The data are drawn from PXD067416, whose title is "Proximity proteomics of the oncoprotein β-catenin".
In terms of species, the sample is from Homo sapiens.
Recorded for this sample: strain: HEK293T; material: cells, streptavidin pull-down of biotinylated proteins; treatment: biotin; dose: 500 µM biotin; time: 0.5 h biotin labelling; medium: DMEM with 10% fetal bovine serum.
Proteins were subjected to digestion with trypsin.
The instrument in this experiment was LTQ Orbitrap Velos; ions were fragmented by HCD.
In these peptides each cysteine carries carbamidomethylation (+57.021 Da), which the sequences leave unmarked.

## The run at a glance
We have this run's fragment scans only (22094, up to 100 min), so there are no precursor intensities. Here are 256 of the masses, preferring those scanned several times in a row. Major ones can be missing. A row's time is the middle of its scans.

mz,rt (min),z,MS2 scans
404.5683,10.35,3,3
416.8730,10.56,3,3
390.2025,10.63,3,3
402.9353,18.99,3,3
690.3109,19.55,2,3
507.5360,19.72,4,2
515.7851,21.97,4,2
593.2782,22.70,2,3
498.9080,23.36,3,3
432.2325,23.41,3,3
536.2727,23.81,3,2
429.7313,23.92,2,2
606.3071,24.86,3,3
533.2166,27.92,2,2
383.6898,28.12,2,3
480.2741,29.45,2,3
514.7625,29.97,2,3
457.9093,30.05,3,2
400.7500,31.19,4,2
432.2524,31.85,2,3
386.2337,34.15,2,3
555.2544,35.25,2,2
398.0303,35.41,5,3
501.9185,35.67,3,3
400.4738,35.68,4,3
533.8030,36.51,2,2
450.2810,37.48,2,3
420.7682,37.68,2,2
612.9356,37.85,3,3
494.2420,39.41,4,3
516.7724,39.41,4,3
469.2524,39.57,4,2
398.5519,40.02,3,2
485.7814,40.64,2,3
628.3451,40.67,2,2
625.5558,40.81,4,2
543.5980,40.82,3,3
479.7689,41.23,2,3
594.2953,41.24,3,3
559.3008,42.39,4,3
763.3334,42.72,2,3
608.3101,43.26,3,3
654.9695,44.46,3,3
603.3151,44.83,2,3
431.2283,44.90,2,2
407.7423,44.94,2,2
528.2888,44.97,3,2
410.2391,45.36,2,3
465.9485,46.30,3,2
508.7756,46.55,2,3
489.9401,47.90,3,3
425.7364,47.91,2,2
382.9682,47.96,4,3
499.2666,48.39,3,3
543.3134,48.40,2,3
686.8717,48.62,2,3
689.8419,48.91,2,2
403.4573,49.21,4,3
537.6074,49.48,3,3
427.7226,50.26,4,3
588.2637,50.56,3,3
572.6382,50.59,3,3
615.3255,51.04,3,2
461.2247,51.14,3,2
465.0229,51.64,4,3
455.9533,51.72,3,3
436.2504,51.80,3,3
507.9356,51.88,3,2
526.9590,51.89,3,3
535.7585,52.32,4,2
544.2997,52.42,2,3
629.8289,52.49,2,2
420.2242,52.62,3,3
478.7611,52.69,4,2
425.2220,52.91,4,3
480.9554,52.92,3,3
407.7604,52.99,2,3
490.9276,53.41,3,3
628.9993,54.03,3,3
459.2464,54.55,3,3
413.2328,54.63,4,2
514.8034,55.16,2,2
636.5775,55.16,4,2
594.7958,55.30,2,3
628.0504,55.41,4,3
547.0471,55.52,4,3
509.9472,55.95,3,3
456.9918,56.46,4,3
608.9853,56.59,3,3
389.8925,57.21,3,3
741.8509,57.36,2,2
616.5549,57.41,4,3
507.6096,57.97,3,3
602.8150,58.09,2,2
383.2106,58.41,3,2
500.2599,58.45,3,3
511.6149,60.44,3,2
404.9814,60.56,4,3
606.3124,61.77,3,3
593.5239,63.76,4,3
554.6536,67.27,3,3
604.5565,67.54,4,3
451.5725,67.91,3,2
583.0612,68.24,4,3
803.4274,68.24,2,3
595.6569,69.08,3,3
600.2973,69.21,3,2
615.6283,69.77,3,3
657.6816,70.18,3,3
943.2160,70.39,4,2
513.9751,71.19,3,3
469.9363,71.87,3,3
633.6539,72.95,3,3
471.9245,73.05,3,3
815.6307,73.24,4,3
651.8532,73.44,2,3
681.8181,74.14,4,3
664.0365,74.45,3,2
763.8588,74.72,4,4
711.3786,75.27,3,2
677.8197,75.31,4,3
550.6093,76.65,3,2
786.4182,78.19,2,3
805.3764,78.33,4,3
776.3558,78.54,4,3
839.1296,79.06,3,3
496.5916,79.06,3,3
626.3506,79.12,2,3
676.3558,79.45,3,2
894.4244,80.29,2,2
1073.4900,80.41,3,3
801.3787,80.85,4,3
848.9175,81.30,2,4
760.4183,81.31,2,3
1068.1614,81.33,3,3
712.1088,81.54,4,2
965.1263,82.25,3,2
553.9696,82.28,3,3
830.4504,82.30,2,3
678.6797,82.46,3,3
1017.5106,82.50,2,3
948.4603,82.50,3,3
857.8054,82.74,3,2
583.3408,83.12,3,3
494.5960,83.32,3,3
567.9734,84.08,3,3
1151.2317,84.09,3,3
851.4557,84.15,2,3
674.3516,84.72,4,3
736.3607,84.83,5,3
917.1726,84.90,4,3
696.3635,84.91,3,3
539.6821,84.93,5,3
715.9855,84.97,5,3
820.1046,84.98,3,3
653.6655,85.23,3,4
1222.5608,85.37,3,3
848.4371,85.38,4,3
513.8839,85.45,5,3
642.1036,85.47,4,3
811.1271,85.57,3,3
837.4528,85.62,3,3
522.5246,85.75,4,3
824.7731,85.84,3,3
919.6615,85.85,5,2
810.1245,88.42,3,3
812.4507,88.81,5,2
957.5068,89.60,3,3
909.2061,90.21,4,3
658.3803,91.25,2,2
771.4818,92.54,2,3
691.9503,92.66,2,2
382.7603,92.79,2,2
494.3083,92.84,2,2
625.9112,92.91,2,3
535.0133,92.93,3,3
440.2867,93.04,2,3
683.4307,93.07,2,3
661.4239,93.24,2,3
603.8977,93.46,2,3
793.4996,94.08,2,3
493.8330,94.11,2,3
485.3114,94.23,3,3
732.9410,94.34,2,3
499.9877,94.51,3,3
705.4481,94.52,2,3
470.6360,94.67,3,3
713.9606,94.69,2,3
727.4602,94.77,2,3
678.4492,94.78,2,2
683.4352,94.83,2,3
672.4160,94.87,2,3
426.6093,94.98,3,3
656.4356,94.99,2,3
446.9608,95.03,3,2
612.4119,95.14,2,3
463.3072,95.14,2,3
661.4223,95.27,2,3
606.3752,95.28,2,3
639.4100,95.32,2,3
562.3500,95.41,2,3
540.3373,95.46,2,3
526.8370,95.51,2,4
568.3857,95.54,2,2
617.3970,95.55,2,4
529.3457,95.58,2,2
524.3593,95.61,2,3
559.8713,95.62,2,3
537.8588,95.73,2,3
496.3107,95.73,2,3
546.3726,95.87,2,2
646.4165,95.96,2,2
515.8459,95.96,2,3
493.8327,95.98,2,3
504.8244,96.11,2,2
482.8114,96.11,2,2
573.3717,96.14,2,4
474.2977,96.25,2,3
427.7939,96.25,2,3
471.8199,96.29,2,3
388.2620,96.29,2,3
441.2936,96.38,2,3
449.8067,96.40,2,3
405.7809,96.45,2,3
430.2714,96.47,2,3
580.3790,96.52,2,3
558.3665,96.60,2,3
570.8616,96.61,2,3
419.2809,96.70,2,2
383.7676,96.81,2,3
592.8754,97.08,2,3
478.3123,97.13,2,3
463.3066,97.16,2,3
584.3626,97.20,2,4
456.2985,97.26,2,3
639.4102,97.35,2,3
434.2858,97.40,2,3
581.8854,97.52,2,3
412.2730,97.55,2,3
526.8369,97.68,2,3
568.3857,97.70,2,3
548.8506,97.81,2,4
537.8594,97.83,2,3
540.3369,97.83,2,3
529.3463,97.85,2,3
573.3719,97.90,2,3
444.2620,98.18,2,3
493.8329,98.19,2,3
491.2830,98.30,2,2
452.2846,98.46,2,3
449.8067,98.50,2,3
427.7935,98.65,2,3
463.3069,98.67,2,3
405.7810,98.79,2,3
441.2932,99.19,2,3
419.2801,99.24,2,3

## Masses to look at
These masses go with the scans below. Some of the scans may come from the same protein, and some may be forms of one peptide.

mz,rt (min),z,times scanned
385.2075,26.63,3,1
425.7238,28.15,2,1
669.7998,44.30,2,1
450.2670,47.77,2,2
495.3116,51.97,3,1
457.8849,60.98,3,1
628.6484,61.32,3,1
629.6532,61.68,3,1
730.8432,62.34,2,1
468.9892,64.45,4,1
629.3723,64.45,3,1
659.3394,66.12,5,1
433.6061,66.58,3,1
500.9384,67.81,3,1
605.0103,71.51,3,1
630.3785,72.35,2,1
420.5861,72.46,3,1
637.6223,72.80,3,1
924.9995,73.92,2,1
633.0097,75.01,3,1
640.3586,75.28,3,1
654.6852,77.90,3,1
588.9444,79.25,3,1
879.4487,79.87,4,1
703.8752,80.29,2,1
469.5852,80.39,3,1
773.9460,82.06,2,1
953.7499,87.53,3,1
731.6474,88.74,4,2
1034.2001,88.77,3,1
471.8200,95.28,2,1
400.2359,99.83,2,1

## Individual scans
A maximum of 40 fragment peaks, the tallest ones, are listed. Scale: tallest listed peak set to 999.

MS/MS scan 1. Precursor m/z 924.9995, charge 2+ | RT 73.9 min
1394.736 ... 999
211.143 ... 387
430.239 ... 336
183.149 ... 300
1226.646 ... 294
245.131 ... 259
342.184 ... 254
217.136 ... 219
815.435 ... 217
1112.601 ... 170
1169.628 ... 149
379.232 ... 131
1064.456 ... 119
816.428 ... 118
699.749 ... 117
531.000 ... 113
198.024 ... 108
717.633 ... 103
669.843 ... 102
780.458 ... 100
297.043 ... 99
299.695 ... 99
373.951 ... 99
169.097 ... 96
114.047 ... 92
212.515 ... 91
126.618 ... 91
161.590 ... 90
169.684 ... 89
Possible peptides:
* IMPLPAGGPSISQGLPASR [0.90]
Assigned peaks: 169.097 -> internal PA, 183.149 -> internal PL-28, 211.143 -> internal PL, 217.136 -> a2, 245.131 -> b2, 342.184 -> b3, 379.232 -> internal PLPA, 430.239 -> y4, 815.435 -> y8, 1112.601 -> y11, 1169.628 -> y12, 1226.646 -> y13, 1394.736 -> y15

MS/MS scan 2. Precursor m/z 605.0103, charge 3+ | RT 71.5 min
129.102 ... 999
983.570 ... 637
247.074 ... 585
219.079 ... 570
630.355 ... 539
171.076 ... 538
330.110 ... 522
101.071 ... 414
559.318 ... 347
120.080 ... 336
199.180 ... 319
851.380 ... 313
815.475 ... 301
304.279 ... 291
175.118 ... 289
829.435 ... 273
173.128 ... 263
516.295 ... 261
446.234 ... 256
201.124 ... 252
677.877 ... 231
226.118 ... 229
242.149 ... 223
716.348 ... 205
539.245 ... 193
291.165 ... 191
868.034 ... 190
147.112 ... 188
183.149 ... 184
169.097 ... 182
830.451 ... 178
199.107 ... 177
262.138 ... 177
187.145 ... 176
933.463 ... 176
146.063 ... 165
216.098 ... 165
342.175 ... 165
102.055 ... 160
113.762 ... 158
Possible peptides:
* SDIKNGTILQLAISPSR [0.90]
Assigned peaks: 101.071 -> immonium Q, 175.118 -> y1, 342.175 -> y3-17, 446.234 -> y4, 559.318 -> y5, 630.355 -> y6, 716.348 -> b7, 829.435 -> b8

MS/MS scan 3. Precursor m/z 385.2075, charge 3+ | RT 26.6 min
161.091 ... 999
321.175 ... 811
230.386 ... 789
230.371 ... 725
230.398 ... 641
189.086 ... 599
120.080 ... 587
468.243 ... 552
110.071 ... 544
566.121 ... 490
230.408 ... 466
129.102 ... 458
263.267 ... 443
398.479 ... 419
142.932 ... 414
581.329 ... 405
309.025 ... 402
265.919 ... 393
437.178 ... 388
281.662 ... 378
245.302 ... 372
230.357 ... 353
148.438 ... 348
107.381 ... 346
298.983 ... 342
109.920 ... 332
Possible peptides:
* KKYVDAETSL [0.60]
Assigned peaks: 129.102 -> b2^2, 468.243 -> b8^2

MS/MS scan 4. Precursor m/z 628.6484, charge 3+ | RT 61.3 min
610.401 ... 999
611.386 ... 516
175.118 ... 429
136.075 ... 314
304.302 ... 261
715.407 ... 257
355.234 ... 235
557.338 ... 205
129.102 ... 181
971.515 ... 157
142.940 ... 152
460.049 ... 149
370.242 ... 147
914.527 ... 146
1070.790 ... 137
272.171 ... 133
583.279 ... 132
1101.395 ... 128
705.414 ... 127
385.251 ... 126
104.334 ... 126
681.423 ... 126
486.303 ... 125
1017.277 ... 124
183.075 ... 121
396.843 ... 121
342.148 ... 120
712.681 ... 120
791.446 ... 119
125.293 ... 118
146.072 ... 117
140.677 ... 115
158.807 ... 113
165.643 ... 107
Possible peptides:
* NGNGGPGPYVGQAGTATLPR [0.90]
Assigned peaks: 136.075 -> immonium Y, 175.118 -> y1, 272.171 -> y2, 385.251 -> y3, 486.303 -> y4, 557.338 -> y5, 715.407 -> y7, 971.515 -> y10

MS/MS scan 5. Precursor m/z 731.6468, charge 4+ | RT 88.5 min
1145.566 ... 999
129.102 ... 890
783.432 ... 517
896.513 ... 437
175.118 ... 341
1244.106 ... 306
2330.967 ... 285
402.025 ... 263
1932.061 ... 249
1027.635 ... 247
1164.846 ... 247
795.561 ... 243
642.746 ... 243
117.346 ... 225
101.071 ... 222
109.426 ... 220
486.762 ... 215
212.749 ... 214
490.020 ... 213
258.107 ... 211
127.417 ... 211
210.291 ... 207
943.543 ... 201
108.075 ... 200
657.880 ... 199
Possible peptides: not identified

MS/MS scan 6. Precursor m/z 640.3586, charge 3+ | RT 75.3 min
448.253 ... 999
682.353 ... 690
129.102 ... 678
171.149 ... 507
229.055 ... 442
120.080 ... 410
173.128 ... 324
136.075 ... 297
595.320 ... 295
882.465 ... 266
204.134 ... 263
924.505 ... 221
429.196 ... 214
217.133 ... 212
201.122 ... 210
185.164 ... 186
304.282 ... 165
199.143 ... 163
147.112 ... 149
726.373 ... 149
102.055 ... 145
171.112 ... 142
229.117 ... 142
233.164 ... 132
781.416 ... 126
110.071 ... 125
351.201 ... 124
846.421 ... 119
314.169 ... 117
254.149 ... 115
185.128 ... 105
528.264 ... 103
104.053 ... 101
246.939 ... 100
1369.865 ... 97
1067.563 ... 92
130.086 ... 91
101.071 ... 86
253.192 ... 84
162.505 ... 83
Possible peptides:
* VVKVTPNEGLTVSFPFGK [0.99]
Assigned peaks: 102.055 -> immonium E, 120.080 -> immonium F, 129.102 -> y1-18, 130.086 -> y1-17, 147.112 -> y1, 171.112 -> internal GL, 171.149 -> a2, 173.128 -> internal VT-28, 199.143 -> b2, 201.122 -> internal VT, 204.134 -> y2, 351.201 -> y3, 448.253 -> y4, 595.320 -> y5, 682.353 -> y6, 781.416 -> y7, 882.465 -> y8, 924.505 -> b9

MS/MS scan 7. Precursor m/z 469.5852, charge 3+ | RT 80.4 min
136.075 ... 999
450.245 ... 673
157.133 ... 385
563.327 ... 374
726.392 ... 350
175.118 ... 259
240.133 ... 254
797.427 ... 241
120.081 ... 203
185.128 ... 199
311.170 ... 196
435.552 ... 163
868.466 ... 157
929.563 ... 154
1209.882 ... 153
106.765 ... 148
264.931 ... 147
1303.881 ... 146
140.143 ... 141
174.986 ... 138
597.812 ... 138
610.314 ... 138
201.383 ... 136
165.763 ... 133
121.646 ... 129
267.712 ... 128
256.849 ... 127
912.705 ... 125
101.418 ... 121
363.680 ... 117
Possible peptides:
* ALDPAAAAYLFQR [0.99]
Assigned peaks: 120.081 -> immonium F, 136.075 -> immonium Y, 157.133 -> a2, 175.118 -> y1, 185.128 -> b2, 240.133 -> internal PAA, 311.170 -> internal PAAA, 450.245 -> y3, 563.327 -> y4, 610.314 -> b7, 726.392 -> y5, 797.427 -> y6, 868.466 -> y7

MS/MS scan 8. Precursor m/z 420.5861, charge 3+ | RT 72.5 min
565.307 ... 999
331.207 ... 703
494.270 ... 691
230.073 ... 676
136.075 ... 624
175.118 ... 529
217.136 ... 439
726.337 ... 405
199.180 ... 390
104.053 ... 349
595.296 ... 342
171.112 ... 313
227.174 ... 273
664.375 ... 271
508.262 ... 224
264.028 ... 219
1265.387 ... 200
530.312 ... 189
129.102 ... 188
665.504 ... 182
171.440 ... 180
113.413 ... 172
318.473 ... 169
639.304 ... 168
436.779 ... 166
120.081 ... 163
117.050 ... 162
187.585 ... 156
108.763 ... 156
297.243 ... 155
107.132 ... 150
Possible peptides:
* LLLGAGAVAYGVR [0.99]
Assigned peaks: 136.075 -> immonium Y, 171.112 -> internal LG, 175.118 -> y1, 199.180 -> a2, 227.174 -> b2, 331.207 -> y3, 494.270 -> y4, 565.307 -> y5, 664.375 -> y6

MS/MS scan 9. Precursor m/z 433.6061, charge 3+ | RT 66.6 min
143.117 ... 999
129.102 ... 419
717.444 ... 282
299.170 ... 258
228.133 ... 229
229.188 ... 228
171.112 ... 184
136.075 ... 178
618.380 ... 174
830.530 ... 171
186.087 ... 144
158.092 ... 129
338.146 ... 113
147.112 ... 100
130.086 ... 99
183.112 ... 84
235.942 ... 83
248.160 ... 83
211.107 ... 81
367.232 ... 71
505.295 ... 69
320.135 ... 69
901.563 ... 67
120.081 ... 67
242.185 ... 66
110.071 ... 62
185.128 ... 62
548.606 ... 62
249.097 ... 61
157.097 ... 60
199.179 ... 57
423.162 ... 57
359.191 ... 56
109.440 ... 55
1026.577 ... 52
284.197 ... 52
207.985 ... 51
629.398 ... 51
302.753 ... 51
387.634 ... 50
Possible peptides:
* GLLNAIVIKETK [0.99]
Assigned peaks: 129.102 -> y1-18, 130.086 -> y1-17, 143.117 -> a2, 147.112 -> y1, 158.092 -> internal NA-28, 171.112 -> b2, 185.128 -> internal AI, 186.087 -> internal NA, 228.133 -> internal LN, 242.185 -> internal IK, 248.160 -> y2, 284.197 -> b3, 299.170 -> internal LNA, 359.191 -> y3-18, 505.295 -> y4, 618.380 -> y5, 717.444 -> y6, 830.530 -> y7, 901.563 -> y8

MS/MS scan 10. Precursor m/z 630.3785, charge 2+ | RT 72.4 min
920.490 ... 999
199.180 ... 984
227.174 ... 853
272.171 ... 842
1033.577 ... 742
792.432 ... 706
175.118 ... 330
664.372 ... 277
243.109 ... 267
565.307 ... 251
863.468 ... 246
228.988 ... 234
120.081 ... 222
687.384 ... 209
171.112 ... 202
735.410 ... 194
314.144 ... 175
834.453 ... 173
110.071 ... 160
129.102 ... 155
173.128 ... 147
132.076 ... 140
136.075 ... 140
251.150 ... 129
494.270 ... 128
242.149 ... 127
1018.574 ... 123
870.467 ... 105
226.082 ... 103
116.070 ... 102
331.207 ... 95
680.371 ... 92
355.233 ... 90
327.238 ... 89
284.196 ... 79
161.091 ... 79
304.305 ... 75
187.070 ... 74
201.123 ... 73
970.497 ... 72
Same neutral mass as scan 8, in a different charge state and at about the same time. Recurring here: scan 8's b2, y1, y3, y4, y5 and y6.
Possible peptides:
* LLLGAGAVAYGVR [0.99]
Assigned peaks: 136.075 -> immonium Y, 171.112 -> internal LG, 175.118 -> y1, 199.180 -> a2, 227.174 -> b2, 242.149 -> internal LGA, 284.196 -> internal LLG, 331.207 -> y3, 355.233 -> internal LLGA, 494.270 -> y4, 565.307 -> y5, 664.372 -> y6, 735.410 -> y7, 792.432 -> y8, 863.468 -> y9, 920.490 -> y10, 1033.577 -> y11

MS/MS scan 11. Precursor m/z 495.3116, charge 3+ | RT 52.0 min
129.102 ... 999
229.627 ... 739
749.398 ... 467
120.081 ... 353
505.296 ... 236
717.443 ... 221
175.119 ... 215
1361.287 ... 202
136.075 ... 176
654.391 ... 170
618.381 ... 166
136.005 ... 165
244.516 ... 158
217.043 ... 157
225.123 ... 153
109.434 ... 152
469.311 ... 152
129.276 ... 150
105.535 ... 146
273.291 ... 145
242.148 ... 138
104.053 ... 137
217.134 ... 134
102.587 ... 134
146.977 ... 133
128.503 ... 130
Compared with scan 9, the neutral mass is about 185.12 Da heavier. Shared peaks include that scan's y4, y5 and y6. Moved by the same mass: that scan's b3 to 469.311 (b5 here).
Possible peptides:
* GKGLLNAIVIKETK [0.90]
Assigned peaks: 129.102 -> y1-18, 469.311 -> b5, 505.296 -> y4, 618.381 -> y5, 654.391 -> b7, 717.443 -> y6

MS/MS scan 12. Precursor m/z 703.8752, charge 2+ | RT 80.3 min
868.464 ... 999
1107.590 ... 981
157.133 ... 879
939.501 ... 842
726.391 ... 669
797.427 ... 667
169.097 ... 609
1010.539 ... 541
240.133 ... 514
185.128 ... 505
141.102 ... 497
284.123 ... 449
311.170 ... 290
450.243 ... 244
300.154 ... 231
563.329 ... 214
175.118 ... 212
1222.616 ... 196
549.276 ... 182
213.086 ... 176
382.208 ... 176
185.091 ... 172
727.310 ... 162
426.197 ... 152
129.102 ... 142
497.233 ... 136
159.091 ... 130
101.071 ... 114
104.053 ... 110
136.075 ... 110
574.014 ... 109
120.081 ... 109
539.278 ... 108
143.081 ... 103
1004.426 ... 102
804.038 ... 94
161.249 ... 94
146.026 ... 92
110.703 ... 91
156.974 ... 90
The same neutral mass as scan 7, in a different charge state and at about the same time. Shared peaks include that scan's b2, y1, y3, y4, y5, y6 and y7.
Possible peptides:
* ALDPAAAAYLFQR [0.99]
Assigned peaks: 101.071 -> immonium Q, 120.081 -> immonium F, 136.075 -> immonium Y, 141.102 -> internal PA-28, 143.081 -> internal AA, 157.133 -> a2, 169.097 -> internal PA, 175.118 -> y1, 185.091 -> internal DP-28, 185.128 -> b2, 213.086 -> internal DP, 240.133 -> internal PAA, 284.123 -> internal DPA, 300.154 -> b3, 311.170 -> internal PAAA, 382.208 -> internal PAAAA, 450.243 -> y3, 539.278 -> b6, 563.329 -> y4, 726.391 -> y5, 797.427 -> y6, 868.464 -> y7, 939.501 -> y8, 1010.539 -> y9, 1107.590 -> y10, 1222.616 -> y11

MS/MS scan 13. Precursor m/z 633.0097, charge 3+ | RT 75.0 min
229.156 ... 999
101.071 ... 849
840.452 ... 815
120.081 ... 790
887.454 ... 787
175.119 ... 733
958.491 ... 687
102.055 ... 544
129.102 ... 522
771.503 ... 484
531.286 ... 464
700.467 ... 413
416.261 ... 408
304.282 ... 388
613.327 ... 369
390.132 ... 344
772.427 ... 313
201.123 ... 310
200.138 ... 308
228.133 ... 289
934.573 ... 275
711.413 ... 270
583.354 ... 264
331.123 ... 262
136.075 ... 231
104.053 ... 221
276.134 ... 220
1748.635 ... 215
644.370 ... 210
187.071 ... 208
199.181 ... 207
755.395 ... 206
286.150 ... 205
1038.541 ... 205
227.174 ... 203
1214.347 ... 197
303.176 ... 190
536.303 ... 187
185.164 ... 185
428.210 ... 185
Possible peptides:
* NLKGGLQEVADQLDLQR [0.99]
Assigned peaks: 101.071 -> immonium Q, 102.055 -> immonium E, 175.119 -> y1, 187.071 -> internal AD, 200.138 -> a2, 228.133 -> b2, 286.150 -> y2-17, 303.176 -> y2, 416.261 -> y3, 428.210 -> internal GLQE, 531.286 -> y4, 583.354 -> b6, 644.370 -> y5, 711.413 -> b7, 755.395 -> y6-17, 772.427 -> y6, 840.452 -> b8, 887.454 -> y7, 958.491 -> y8

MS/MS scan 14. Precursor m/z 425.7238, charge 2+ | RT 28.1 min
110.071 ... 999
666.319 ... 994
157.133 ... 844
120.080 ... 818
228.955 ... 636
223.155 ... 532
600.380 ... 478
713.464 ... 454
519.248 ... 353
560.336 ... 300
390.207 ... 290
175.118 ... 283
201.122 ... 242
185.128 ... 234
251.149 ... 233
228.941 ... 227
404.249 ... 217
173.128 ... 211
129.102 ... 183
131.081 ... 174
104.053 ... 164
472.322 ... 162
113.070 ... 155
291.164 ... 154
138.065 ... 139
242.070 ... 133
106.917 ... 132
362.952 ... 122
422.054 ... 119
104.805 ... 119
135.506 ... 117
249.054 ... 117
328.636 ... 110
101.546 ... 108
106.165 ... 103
Possible peptides:
* ALFESQR [0.95]
Assigned peaks: 120.080 -> immonium F, 157.133 -> a2, 175.118 -> y1, 185.128 -> b2, 390.207 -> y3, 519.248 -> y4, 666.319 -> y5

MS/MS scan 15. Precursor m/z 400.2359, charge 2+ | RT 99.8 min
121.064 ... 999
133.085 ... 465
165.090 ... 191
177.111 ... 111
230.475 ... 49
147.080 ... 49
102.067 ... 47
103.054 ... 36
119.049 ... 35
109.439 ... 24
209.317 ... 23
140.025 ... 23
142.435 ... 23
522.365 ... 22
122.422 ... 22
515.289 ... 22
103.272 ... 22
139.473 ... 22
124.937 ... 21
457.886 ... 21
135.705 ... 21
Possible peptides:
* VKGEAPAK [0.45]
Assigned peaks: 515.289 -> y5

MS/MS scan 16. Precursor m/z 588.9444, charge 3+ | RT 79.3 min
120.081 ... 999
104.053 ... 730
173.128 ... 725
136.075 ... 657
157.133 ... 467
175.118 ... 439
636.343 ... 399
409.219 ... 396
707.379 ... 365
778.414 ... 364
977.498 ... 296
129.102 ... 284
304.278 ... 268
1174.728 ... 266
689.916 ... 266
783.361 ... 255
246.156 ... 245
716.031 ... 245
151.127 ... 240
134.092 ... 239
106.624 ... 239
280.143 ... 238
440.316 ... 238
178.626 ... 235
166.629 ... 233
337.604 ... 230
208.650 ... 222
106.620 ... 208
Possible peptides:
* ALSGYCGFMAANLYAR [0.90]
Assigned peaks: 104.053 -> immonium M, 120.081 -> immonium F, 136.075 -> immonium Y, 157.133 -> a2, 175.118 -> y1, 246.156 -> y2, 409.219 -> y3, 636.343 -> y5, 707.379 -> y6, 778.414 -> y7

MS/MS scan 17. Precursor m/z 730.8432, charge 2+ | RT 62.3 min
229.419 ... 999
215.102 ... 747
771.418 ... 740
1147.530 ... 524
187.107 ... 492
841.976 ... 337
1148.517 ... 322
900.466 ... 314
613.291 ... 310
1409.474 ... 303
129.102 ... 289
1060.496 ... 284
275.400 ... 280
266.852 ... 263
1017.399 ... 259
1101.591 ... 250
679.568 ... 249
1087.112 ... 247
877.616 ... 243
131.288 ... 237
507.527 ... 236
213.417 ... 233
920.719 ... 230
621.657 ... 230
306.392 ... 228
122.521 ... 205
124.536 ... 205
Possible peptides:
* VDVSCEPLEGVEK [0.90]
Assigned peaks: 129.102 -> y1-18, 187.107 -> a2, 215.102 -> b2, 771.418 -> y7, 900.466 -> y8, 1060.496 -> y9, 1147.530 -> y10

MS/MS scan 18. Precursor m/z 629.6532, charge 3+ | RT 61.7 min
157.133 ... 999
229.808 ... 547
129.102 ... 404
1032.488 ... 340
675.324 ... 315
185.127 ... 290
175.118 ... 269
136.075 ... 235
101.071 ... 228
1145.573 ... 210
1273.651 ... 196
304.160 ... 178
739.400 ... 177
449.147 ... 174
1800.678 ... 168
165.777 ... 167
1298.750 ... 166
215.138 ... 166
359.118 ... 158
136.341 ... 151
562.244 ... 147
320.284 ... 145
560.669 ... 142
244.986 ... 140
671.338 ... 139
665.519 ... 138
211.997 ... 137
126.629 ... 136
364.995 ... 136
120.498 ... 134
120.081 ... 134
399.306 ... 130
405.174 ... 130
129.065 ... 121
Possible peptides:
* ALDENAKLTQQLEEER [0.99]
Assigned peaks: 101.071 -> immonium Q, 157.133 -> a2, 175.118 -> y1, 185.127 -> b2, 304.160 -> y2, 359.118 -> internal DEN, 562.244 -> y4, 675.324 -> y5, 1032.488 -> y8, 1145.573 -> y9

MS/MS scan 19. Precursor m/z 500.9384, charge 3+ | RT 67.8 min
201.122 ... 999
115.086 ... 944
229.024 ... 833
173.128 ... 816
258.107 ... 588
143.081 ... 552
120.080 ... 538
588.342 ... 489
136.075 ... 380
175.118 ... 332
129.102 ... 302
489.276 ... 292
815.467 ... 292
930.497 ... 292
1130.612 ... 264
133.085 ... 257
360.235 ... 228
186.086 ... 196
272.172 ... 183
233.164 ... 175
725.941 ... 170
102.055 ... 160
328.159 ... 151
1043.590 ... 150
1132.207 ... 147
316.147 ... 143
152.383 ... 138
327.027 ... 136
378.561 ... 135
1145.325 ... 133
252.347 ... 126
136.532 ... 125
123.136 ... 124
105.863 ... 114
Possible peptides:
* AADISLDNLVEGKR [0.99]
Assigned peaks: 102.055 -> immonium E, 115.086 -> a2, 143.081 -> b2, 173.128 -> internal IS-28, 175.118 -> y1, 201.122 -> internal IS, 258.107 -> b3, 316.147 -> internal DIS, 360.235 -> y3, 489.276 -> y4, 588.342 -> y5, 815.467 -> y7, 930.497 -> y8, 1043.590 -> y9, 1130.612 -> y10

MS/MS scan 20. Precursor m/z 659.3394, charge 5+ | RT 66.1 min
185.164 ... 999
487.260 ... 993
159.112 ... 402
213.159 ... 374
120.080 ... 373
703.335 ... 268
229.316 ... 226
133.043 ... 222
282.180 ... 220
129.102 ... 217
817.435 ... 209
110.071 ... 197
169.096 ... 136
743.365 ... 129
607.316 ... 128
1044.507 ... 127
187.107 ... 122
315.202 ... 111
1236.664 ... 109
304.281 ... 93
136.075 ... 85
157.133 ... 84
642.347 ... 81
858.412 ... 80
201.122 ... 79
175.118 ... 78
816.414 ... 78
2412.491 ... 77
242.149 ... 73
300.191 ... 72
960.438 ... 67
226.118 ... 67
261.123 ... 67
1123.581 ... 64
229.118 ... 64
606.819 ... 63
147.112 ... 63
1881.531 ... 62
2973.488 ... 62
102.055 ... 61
Possible peptides: not identified

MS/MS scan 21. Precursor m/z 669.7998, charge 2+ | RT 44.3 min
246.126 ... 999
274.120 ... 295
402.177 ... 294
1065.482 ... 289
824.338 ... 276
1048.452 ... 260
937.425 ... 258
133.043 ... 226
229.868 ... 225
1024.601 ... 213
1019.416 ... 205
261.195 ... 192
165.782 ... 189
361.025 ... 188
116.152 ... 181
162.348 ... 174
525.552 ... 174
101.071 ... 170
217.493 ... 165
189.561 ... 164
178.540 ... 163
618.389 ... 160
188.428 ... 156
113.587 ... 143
Possible peptides:
* CLQLSESENMK [0.90]
Assigned peaks: 101.071 -> immonium Q, 133.043 -> a1, 246.126 -> a2, 274.120 -> b2, 402.177 -> b3, 824.338 -> y7, 937.425 -> y8, 1048.452 -> y9-17, 1065.482 -> y9

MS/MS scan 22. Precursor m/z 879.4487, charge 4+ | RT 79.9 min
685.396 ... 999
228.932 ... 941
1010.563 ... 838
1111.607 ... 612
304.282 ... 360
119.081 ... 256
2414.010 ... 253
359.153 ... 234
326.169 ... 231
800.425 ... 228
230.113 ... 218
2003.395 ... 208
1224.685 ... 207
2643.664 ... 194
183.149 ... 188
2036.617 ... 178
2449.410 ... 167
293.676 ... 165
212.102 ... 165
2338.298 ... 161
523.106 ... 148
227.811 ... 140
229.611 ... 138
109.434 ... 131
Possible peptides:
* TQETMLQQRPSVFQGTNGTSVITPLDPTAQLR [0.60]
Assigned peaks: 212.102 -> b2-18, 230.113 -> b2, 326.169 -> internal PLD, 359.153 -> b3, 685.396 -> y6, 800.425 -> y7, 1010.563 -> y9, 1111.607 -> y10, 1224.685 -> y11

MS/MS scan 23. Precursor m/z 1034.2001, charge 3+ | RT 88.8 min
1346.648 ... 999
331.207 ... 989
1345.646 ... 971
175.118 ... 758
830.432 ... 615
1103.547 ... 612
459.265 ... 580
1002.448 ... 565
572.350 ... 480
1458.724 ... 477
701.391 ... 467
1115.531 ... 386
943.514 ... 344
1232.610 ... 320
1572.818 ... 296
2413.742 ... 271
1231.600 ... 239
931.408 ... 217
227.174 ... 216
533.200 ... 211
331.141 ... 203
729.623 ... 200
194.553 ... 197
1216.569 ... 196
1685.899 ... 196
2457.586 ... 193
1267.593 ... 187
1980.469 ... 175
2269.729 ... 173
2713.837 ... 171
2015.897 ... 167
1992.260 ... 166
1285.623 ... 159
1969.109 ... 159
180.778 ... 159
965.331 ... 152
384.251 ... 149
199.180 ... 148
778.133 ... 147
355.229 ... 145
Possible peptides:
* LSDCGLGDLAITSLLLLNQCLEELQGVR [0.99]
Assigned peaks: 175.118 -> y1, 199.180 -> internal LL-28, 227.174 -> internal LL, 331.141 -> internal CGL, 331.207 -> y3, 459.265 -> y4, 533.200 -> b5, 572.350 -> y5, 701.391 -> y6, 830.432 -> y7, 931.408 -> b9, 943.514 -> y8, 1002.448 -> b10, 1103.547 -> y9, 1115.531 -> b11, 1216.569 -> b12, 1231.600 -> y10, 1232.610 -> y10 iso1, 1345.646 -> y11, 1346.648 -> y11 iso1, 1458.724 -> y12

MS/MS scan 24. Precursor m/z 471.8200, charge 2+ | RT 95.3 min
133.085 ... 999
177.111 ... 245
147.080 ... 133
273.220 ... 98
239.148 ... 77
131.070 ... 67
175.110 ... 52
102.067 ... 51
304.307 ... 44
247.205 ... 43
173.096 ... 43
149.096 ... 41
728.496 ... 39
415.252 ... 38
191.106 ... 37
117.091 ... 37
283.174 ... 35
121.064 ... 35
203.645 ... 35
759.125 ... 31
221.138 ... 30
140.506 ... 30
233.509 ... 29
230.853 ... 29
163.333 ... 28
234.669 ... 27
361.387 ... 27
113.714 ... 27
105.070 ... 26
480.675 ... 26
Possible peptides:
* TIAIGKVLK [0.45]
Assigned peaks: 728.496 -> y7

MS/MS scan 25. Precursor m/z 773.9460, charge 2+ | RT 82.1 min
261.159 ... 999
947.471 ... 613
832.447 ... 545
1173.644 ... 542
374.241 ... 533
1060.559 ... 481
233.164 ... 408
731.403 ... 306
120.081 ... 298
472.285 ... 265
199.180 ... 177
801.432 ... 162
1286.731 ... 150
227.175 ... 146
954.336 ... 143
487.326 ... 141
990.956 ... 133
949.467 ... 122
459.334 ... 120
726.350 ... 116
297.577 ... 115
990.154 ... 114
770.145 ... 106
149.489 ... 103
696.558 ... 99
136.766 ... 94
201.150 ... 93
Possible peptides:
* LFILLDTGTTPVTR [0.99]
Assigned peaks: 120.081 -> immonium F, 199.180 -> internal IL-28, 227.175 -> internal IL, 233.164 -> a2, 261.159 -> b2, 374.241 -> b3, 459.334 -> a4, 472.285 -> y4, 487.326 -> b4, 731.403 -> y7, 832.447 -> y8, 947.471 -> y9, 1060.559 -> y10, 1173.644 -> y11, 1286.731 -> y12

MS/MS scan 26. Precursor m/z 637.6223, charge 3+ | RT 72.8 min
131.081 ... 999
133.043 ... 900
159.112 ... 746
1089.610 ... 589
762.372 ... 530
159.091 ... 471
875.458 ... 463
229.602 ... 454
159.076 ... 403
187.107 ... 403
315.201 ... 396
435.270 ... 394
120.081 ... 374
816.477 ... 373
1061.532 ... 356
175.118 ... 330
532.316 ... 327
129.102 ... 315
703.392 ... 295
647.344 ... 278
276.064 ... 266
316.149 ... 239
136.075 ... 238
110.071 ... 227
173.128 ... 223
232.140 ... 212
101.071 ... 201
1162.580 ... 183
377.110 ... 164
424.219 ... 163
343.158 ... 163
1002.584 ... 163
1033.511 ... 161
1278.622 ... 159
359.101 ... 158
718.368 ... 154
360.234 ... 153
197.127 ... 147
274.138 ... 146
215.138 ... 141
Possible peptides:
* SACDTVDTWLDDTAKGR [0.99]
Assigned peaks: 131.081 -> a2, 133.043 -> immonium C(cam), 159.076 -> b2, 159.091 -> immonium W, 175.118 -> y1, 232.140 -> y2, 316.149 -> internal DTV, 359.101 -> internal CDT-18, 360.234 -> y3, 377.110 -> internal CDT, 532.316 -> y5, 647.344 -> y6, 762.372 -> y7, 875.458 -> y8, 1061.532 -> y9, 1162.580 -> y10

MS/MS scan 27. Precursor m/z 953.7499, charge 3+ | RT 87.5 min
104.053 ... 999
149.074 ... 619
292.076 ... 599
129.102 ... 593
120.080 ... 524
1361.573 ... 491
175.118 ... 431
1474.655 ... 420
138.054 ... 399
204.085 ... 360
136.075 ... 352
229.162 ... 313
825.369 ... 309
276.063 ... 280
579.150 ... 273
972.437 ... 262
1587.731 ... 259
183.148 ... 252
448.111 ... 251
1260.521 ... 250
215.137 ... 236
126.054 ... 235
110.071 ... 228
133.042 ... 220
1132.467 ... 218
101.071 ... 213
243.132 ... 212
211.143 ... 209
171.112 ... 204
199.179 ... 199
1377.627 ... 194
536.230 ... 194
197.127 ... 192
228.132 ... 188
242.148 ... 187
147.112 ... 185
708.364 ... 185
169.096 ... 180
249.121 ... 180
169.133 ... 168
Possible peptides:
* MCDGDVGASLEHLLTQCFSETFGER [0.90]
Assigned peaks: 101.071 -> immonium Q, 104.053 -> immonium M, 110.071 -> immonium H, 120.080 -> immonium F, 133.042 -> immonium C(cam), 175.118 -> y1, 197.127 -> internal LT-18, 215.137 -> internal LT, 228.132 -> internal VGA, 243.132 -> internal LE, 249.121 -> internal TF, 276.063 -> internal CD, 292.076 -> b2, 448.111 -> internal CDGD, 579.150 -> b5, 825.369 -> y7, 972.437 -> y8, 1132.467 -> y9, 1260.521 -> y10, 1361.573 -> y11, 1474.655 -> y12, 1587.731 -> y13

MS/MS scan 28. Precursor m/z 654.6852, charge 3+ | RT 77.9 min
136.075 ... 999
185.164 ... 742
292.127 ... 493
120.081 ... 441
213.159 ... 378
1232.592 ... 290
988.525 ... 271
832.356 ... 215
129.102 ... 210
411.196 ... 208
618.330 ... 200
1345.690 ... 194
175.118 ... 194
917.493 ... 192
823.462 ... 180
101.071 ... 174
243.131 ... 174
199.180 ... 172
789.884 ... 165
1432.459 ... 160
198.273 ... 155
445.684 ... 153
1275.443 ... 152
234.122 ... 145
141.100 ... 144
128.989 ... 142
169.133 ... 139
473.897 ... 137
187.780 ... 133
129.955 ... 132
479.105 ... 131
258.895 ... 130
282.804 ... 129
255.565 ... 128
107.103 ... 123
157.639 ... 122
Possible peptides:
* LVYQIIEDAGNKGIWSR [0.90]
Assigned peaks: 101.071 -> immonium Q, 136.075 -> immonium Y, 175.118 -> y1, 185.164 -> a2, 213.159 -> b2, 243.131 -> internal IE, 292.127 -> internal YQ, 618.330 -> y5, 917.493 -> y8, 988.525 -> y9, 1232.592 -> y11, 1345.690 -> y12

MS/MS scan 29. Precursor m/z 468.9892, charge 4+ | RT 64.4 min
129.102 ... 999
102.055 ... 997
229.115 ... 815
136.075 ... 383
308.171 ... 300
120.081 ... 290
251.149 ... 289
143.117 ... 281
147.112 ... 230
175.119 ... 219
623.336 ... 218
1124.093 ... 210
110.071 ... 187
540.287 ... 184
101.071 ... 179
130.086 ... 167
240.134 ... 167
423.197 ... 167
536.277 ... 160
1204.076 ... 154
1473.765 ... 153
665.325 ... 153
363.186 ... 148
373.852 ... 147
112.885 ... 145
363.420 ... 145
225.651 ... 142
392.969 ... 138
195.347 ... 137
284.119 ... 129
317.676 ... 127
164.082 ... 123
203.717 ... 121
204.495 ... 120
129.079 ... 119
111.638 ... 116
Possible peptides:
* LHGLDEEAEQKLFSEK [0.99]
Assigned peaks: 101.071 -> immonium Q, 102.055 -> immonium E, 110.071 -> immonium H, 120.081 -> immonium F, 129.102 -> y1-18, 130.086 -> y1-17, 147.112 -> y1, 251.149 -> b2, 308.171 -> b3, 363.186 -> y3, 423.197 -> internal HGLD, 536.277 -> b5, 540.287 -> y9^2, 623.336 -> y5, 665.325 -> b6

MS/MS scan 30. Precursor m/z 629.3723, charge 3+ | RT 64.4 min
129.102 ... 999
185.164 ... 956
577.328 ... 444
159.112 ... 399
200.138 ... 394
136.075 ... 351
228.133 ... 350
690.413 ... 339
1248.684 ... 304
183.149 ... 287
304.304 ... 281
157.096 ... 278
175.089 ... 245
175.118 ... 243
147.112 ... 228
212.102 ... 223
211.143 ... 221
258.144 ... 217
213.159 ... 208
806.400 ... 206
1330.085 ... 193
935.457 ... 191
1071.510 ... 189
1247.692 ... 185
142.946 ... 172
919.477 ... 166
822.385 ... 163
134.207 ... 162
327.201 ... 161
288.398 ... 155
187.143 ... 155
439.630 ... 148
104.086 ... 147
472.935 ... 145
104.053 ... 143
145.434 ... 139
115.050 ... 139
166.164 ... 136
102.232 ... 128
Possible peptides:
* IVNALKSQVDKLTLTSR [0.90]
Assigned peaks: 175.118 -> y1, 185.164 -> a2, 213.159 -> b2, 327.201 -> b3, 577.328 -> y5, 690.413 -> y6, 1247.692 -> y11

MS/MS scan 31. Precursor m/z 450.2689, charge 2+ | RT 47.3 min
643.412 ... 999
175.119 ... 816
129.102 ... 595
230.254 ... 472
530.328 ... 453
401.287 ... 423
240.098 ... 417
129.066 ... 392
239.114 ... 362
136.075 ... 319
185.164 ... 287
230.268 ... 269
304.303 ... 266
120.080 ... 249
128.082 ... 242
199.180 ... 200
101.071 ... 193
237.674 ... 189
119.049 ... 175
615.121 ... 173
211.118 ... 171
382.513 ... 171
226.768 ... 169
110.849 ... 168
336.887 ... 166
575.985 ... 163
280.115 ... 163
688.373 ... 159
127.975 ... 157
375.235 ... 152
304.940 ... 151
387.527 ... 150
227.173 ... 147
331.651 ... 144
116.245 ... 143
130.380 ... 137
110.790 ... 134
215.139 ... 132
Possible peptides:
* QQLELIR [0.98]
Assigned peaks: 101.071 -> a1, 175.119 -> y1, 239.114 -> b2-18, 240.098 -> b2-17, 401.287 -> y3, 530.328 -> y4, 643.412 -> y5

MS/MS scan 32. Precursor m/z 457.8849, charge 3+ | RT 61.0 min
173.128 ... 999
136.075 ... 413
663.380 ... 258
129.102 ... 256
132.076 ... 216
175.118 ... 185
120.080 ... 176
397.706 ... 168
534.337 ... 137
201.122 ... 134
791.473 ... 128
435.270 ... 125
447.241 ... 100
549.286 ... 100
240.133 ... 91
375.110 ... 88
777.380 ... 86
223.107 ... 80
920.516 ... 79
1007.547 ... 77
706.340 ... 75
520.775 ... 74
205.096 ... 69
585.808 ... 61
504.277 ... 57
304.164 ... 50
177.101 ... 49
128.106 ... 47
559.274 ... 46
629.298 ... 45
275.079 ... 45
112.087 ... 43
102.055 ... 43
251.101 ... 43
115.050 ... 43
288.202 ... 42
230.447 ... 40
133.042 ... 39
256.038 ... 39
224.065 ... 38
Possible peptides:
* NCGFVAFMNRR [0.99]
Assigned peaks: 112.087 -> immonium R-17, 120.080 -> immonium F, 133.042 -> immonium C(cam), 175.118 -> y1, 275.079 -> b2, 304.164 -> internal GFV, 397.706 -> y6^2, 447.241 -> y7^2, 520.775 -> y8^2, 549.286 -> y9^2, 559.274 -> y4-17, 629.298 -> y10^2, 706.340 -> y5-17, 777.380 -> y6-17
Further peaks fit a co-eluting peptide: SLYSEKEVFIR/3 at m/z 457.58, with 201.122 -> b2, 288.202 -> y2, 435.270 -> y3, 534.337 -> y4, 663.380 -> y5, 791.473 -> y6, 920.516 -> y7, 1007.547 -> y8

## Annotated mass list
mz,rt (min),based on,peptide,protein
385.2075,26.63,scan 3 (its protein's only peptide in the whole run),KKYVDAETSL (uncertain),"SLC4A7 (or a close relative), if the peptide is right (rests on one peptide)"
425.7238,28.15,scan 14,ALFESQR,SPDL1
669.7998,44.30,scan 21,CLQLSESENMK,SPDL1
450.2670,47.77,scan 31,QQLELIR,CEP85
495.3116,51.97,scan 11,GKGLLNAIVIKETK,OAT
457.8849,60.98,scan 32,NCGFVAFMNRR,U2SURP
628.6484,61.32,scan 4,NGNGGPGPYVGQAGTATLPR,CTNND1
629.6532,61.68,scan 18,ALDENAKLTQQLEEER,SHTN1
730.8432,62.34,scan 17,VDVSCEPLEGVEK,TP53BP1
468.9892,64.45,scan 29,LHGLDEEAEQKLFSEK,MCM4
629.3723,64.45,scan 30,IVNALKSQVDKLTLTSR,OAT
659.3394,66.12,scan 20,unknown,-
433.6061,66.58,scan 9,GLLNAIVIKETK,OAT
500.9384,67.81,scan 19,AADISLDNLVEGKR,TP53BP1
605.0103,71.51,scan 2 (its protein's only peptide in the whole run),SDIKNGTILQLAISPSR,ELMO2 (rests on one peptide)
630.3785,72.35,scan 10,LLLGAGAVAYGVR,PHB2
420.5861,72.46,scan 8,LLLGAGAVAYGVR,PHB2
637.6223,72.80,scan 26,SACDTVDTWLDDTAKGR,DYNC1H1
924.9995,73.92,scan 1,IMPLPAGGPSISQGLPASR,NCOR1
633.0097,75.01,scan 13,NLKGGLQEVADQLDLQR,CNOT8
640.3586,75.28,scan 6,VVKVTPNEGLTVSFPFGK,PDCD11
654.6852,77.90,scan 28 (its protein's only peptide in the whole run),LVYQIIEDAGNKGIWSR,POLR3F (rests on one peptide)
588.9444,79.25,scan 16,ALSGYCGFMAANLYAR,COPB1
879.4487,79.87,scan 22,TQETMLQQRPSVFQGTNGTSVITPLDPTAQLR (uncertain),"NCOR1, if the peptide is right"
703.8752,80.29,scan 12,ALDPAAAAYLFQR,NCOR1
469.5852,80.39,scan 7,ALDPAAAAYLFQR,NCOR1
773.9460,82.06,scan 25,LFILLDTGTTPVTR,BTAF1
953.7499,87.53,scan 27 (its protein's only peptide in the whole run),MCDGDVGASLEHLLTQCFSETFGER,DHX57 (rests on one peptide)
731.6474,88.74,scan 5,unknown,-
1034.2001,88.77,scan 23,LSDCGLGDLAITSLLLLNQCLEELQGVR,PDCD11
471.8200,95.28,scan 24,TIAIGKVLK (only a guess),"GSPT1 (or a close relative), if the peptide is right"
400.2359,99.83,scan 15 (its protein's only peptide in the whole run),VKGEAPAK (only a guess),"SLC35D1, if the peptide is right (rests on one peptide)"

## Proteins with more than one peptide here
- Scans 1, 7 and 12: 2 peptides of Nuclear receptor corepressor 1 (NCOR1, O75376). These scans cover residues 1577-1589 and 1795-1813 of its 2440 residues. Scan 22 may belong here too.
- Scans 6 and 23: 2 peptides of Protein RRP5 homolog (PDCD11, Q14690). These scans cover residues 799-826 and 1237-1254 of its 1871 residues.
- Scans 9, 11 and 30: 3 peptides of Ornithine aminotransferase, mitochondrial (OAT, P04181). These scans cover residues 97-113 and 373-386 of its 439 residues.
- Scans 14 and 21: 2 peptides of Protein Spindly (SPDL1, Q96EA4). These scans cover residues 396-402 and 416-426 of its 605 residues.
- Scans 17 and 19: 2 peptides of TP53-binding protein 1 (TP53BP1, Q12888). These scans cover residues 768-780 and 1614-1627 of its 1972 residues.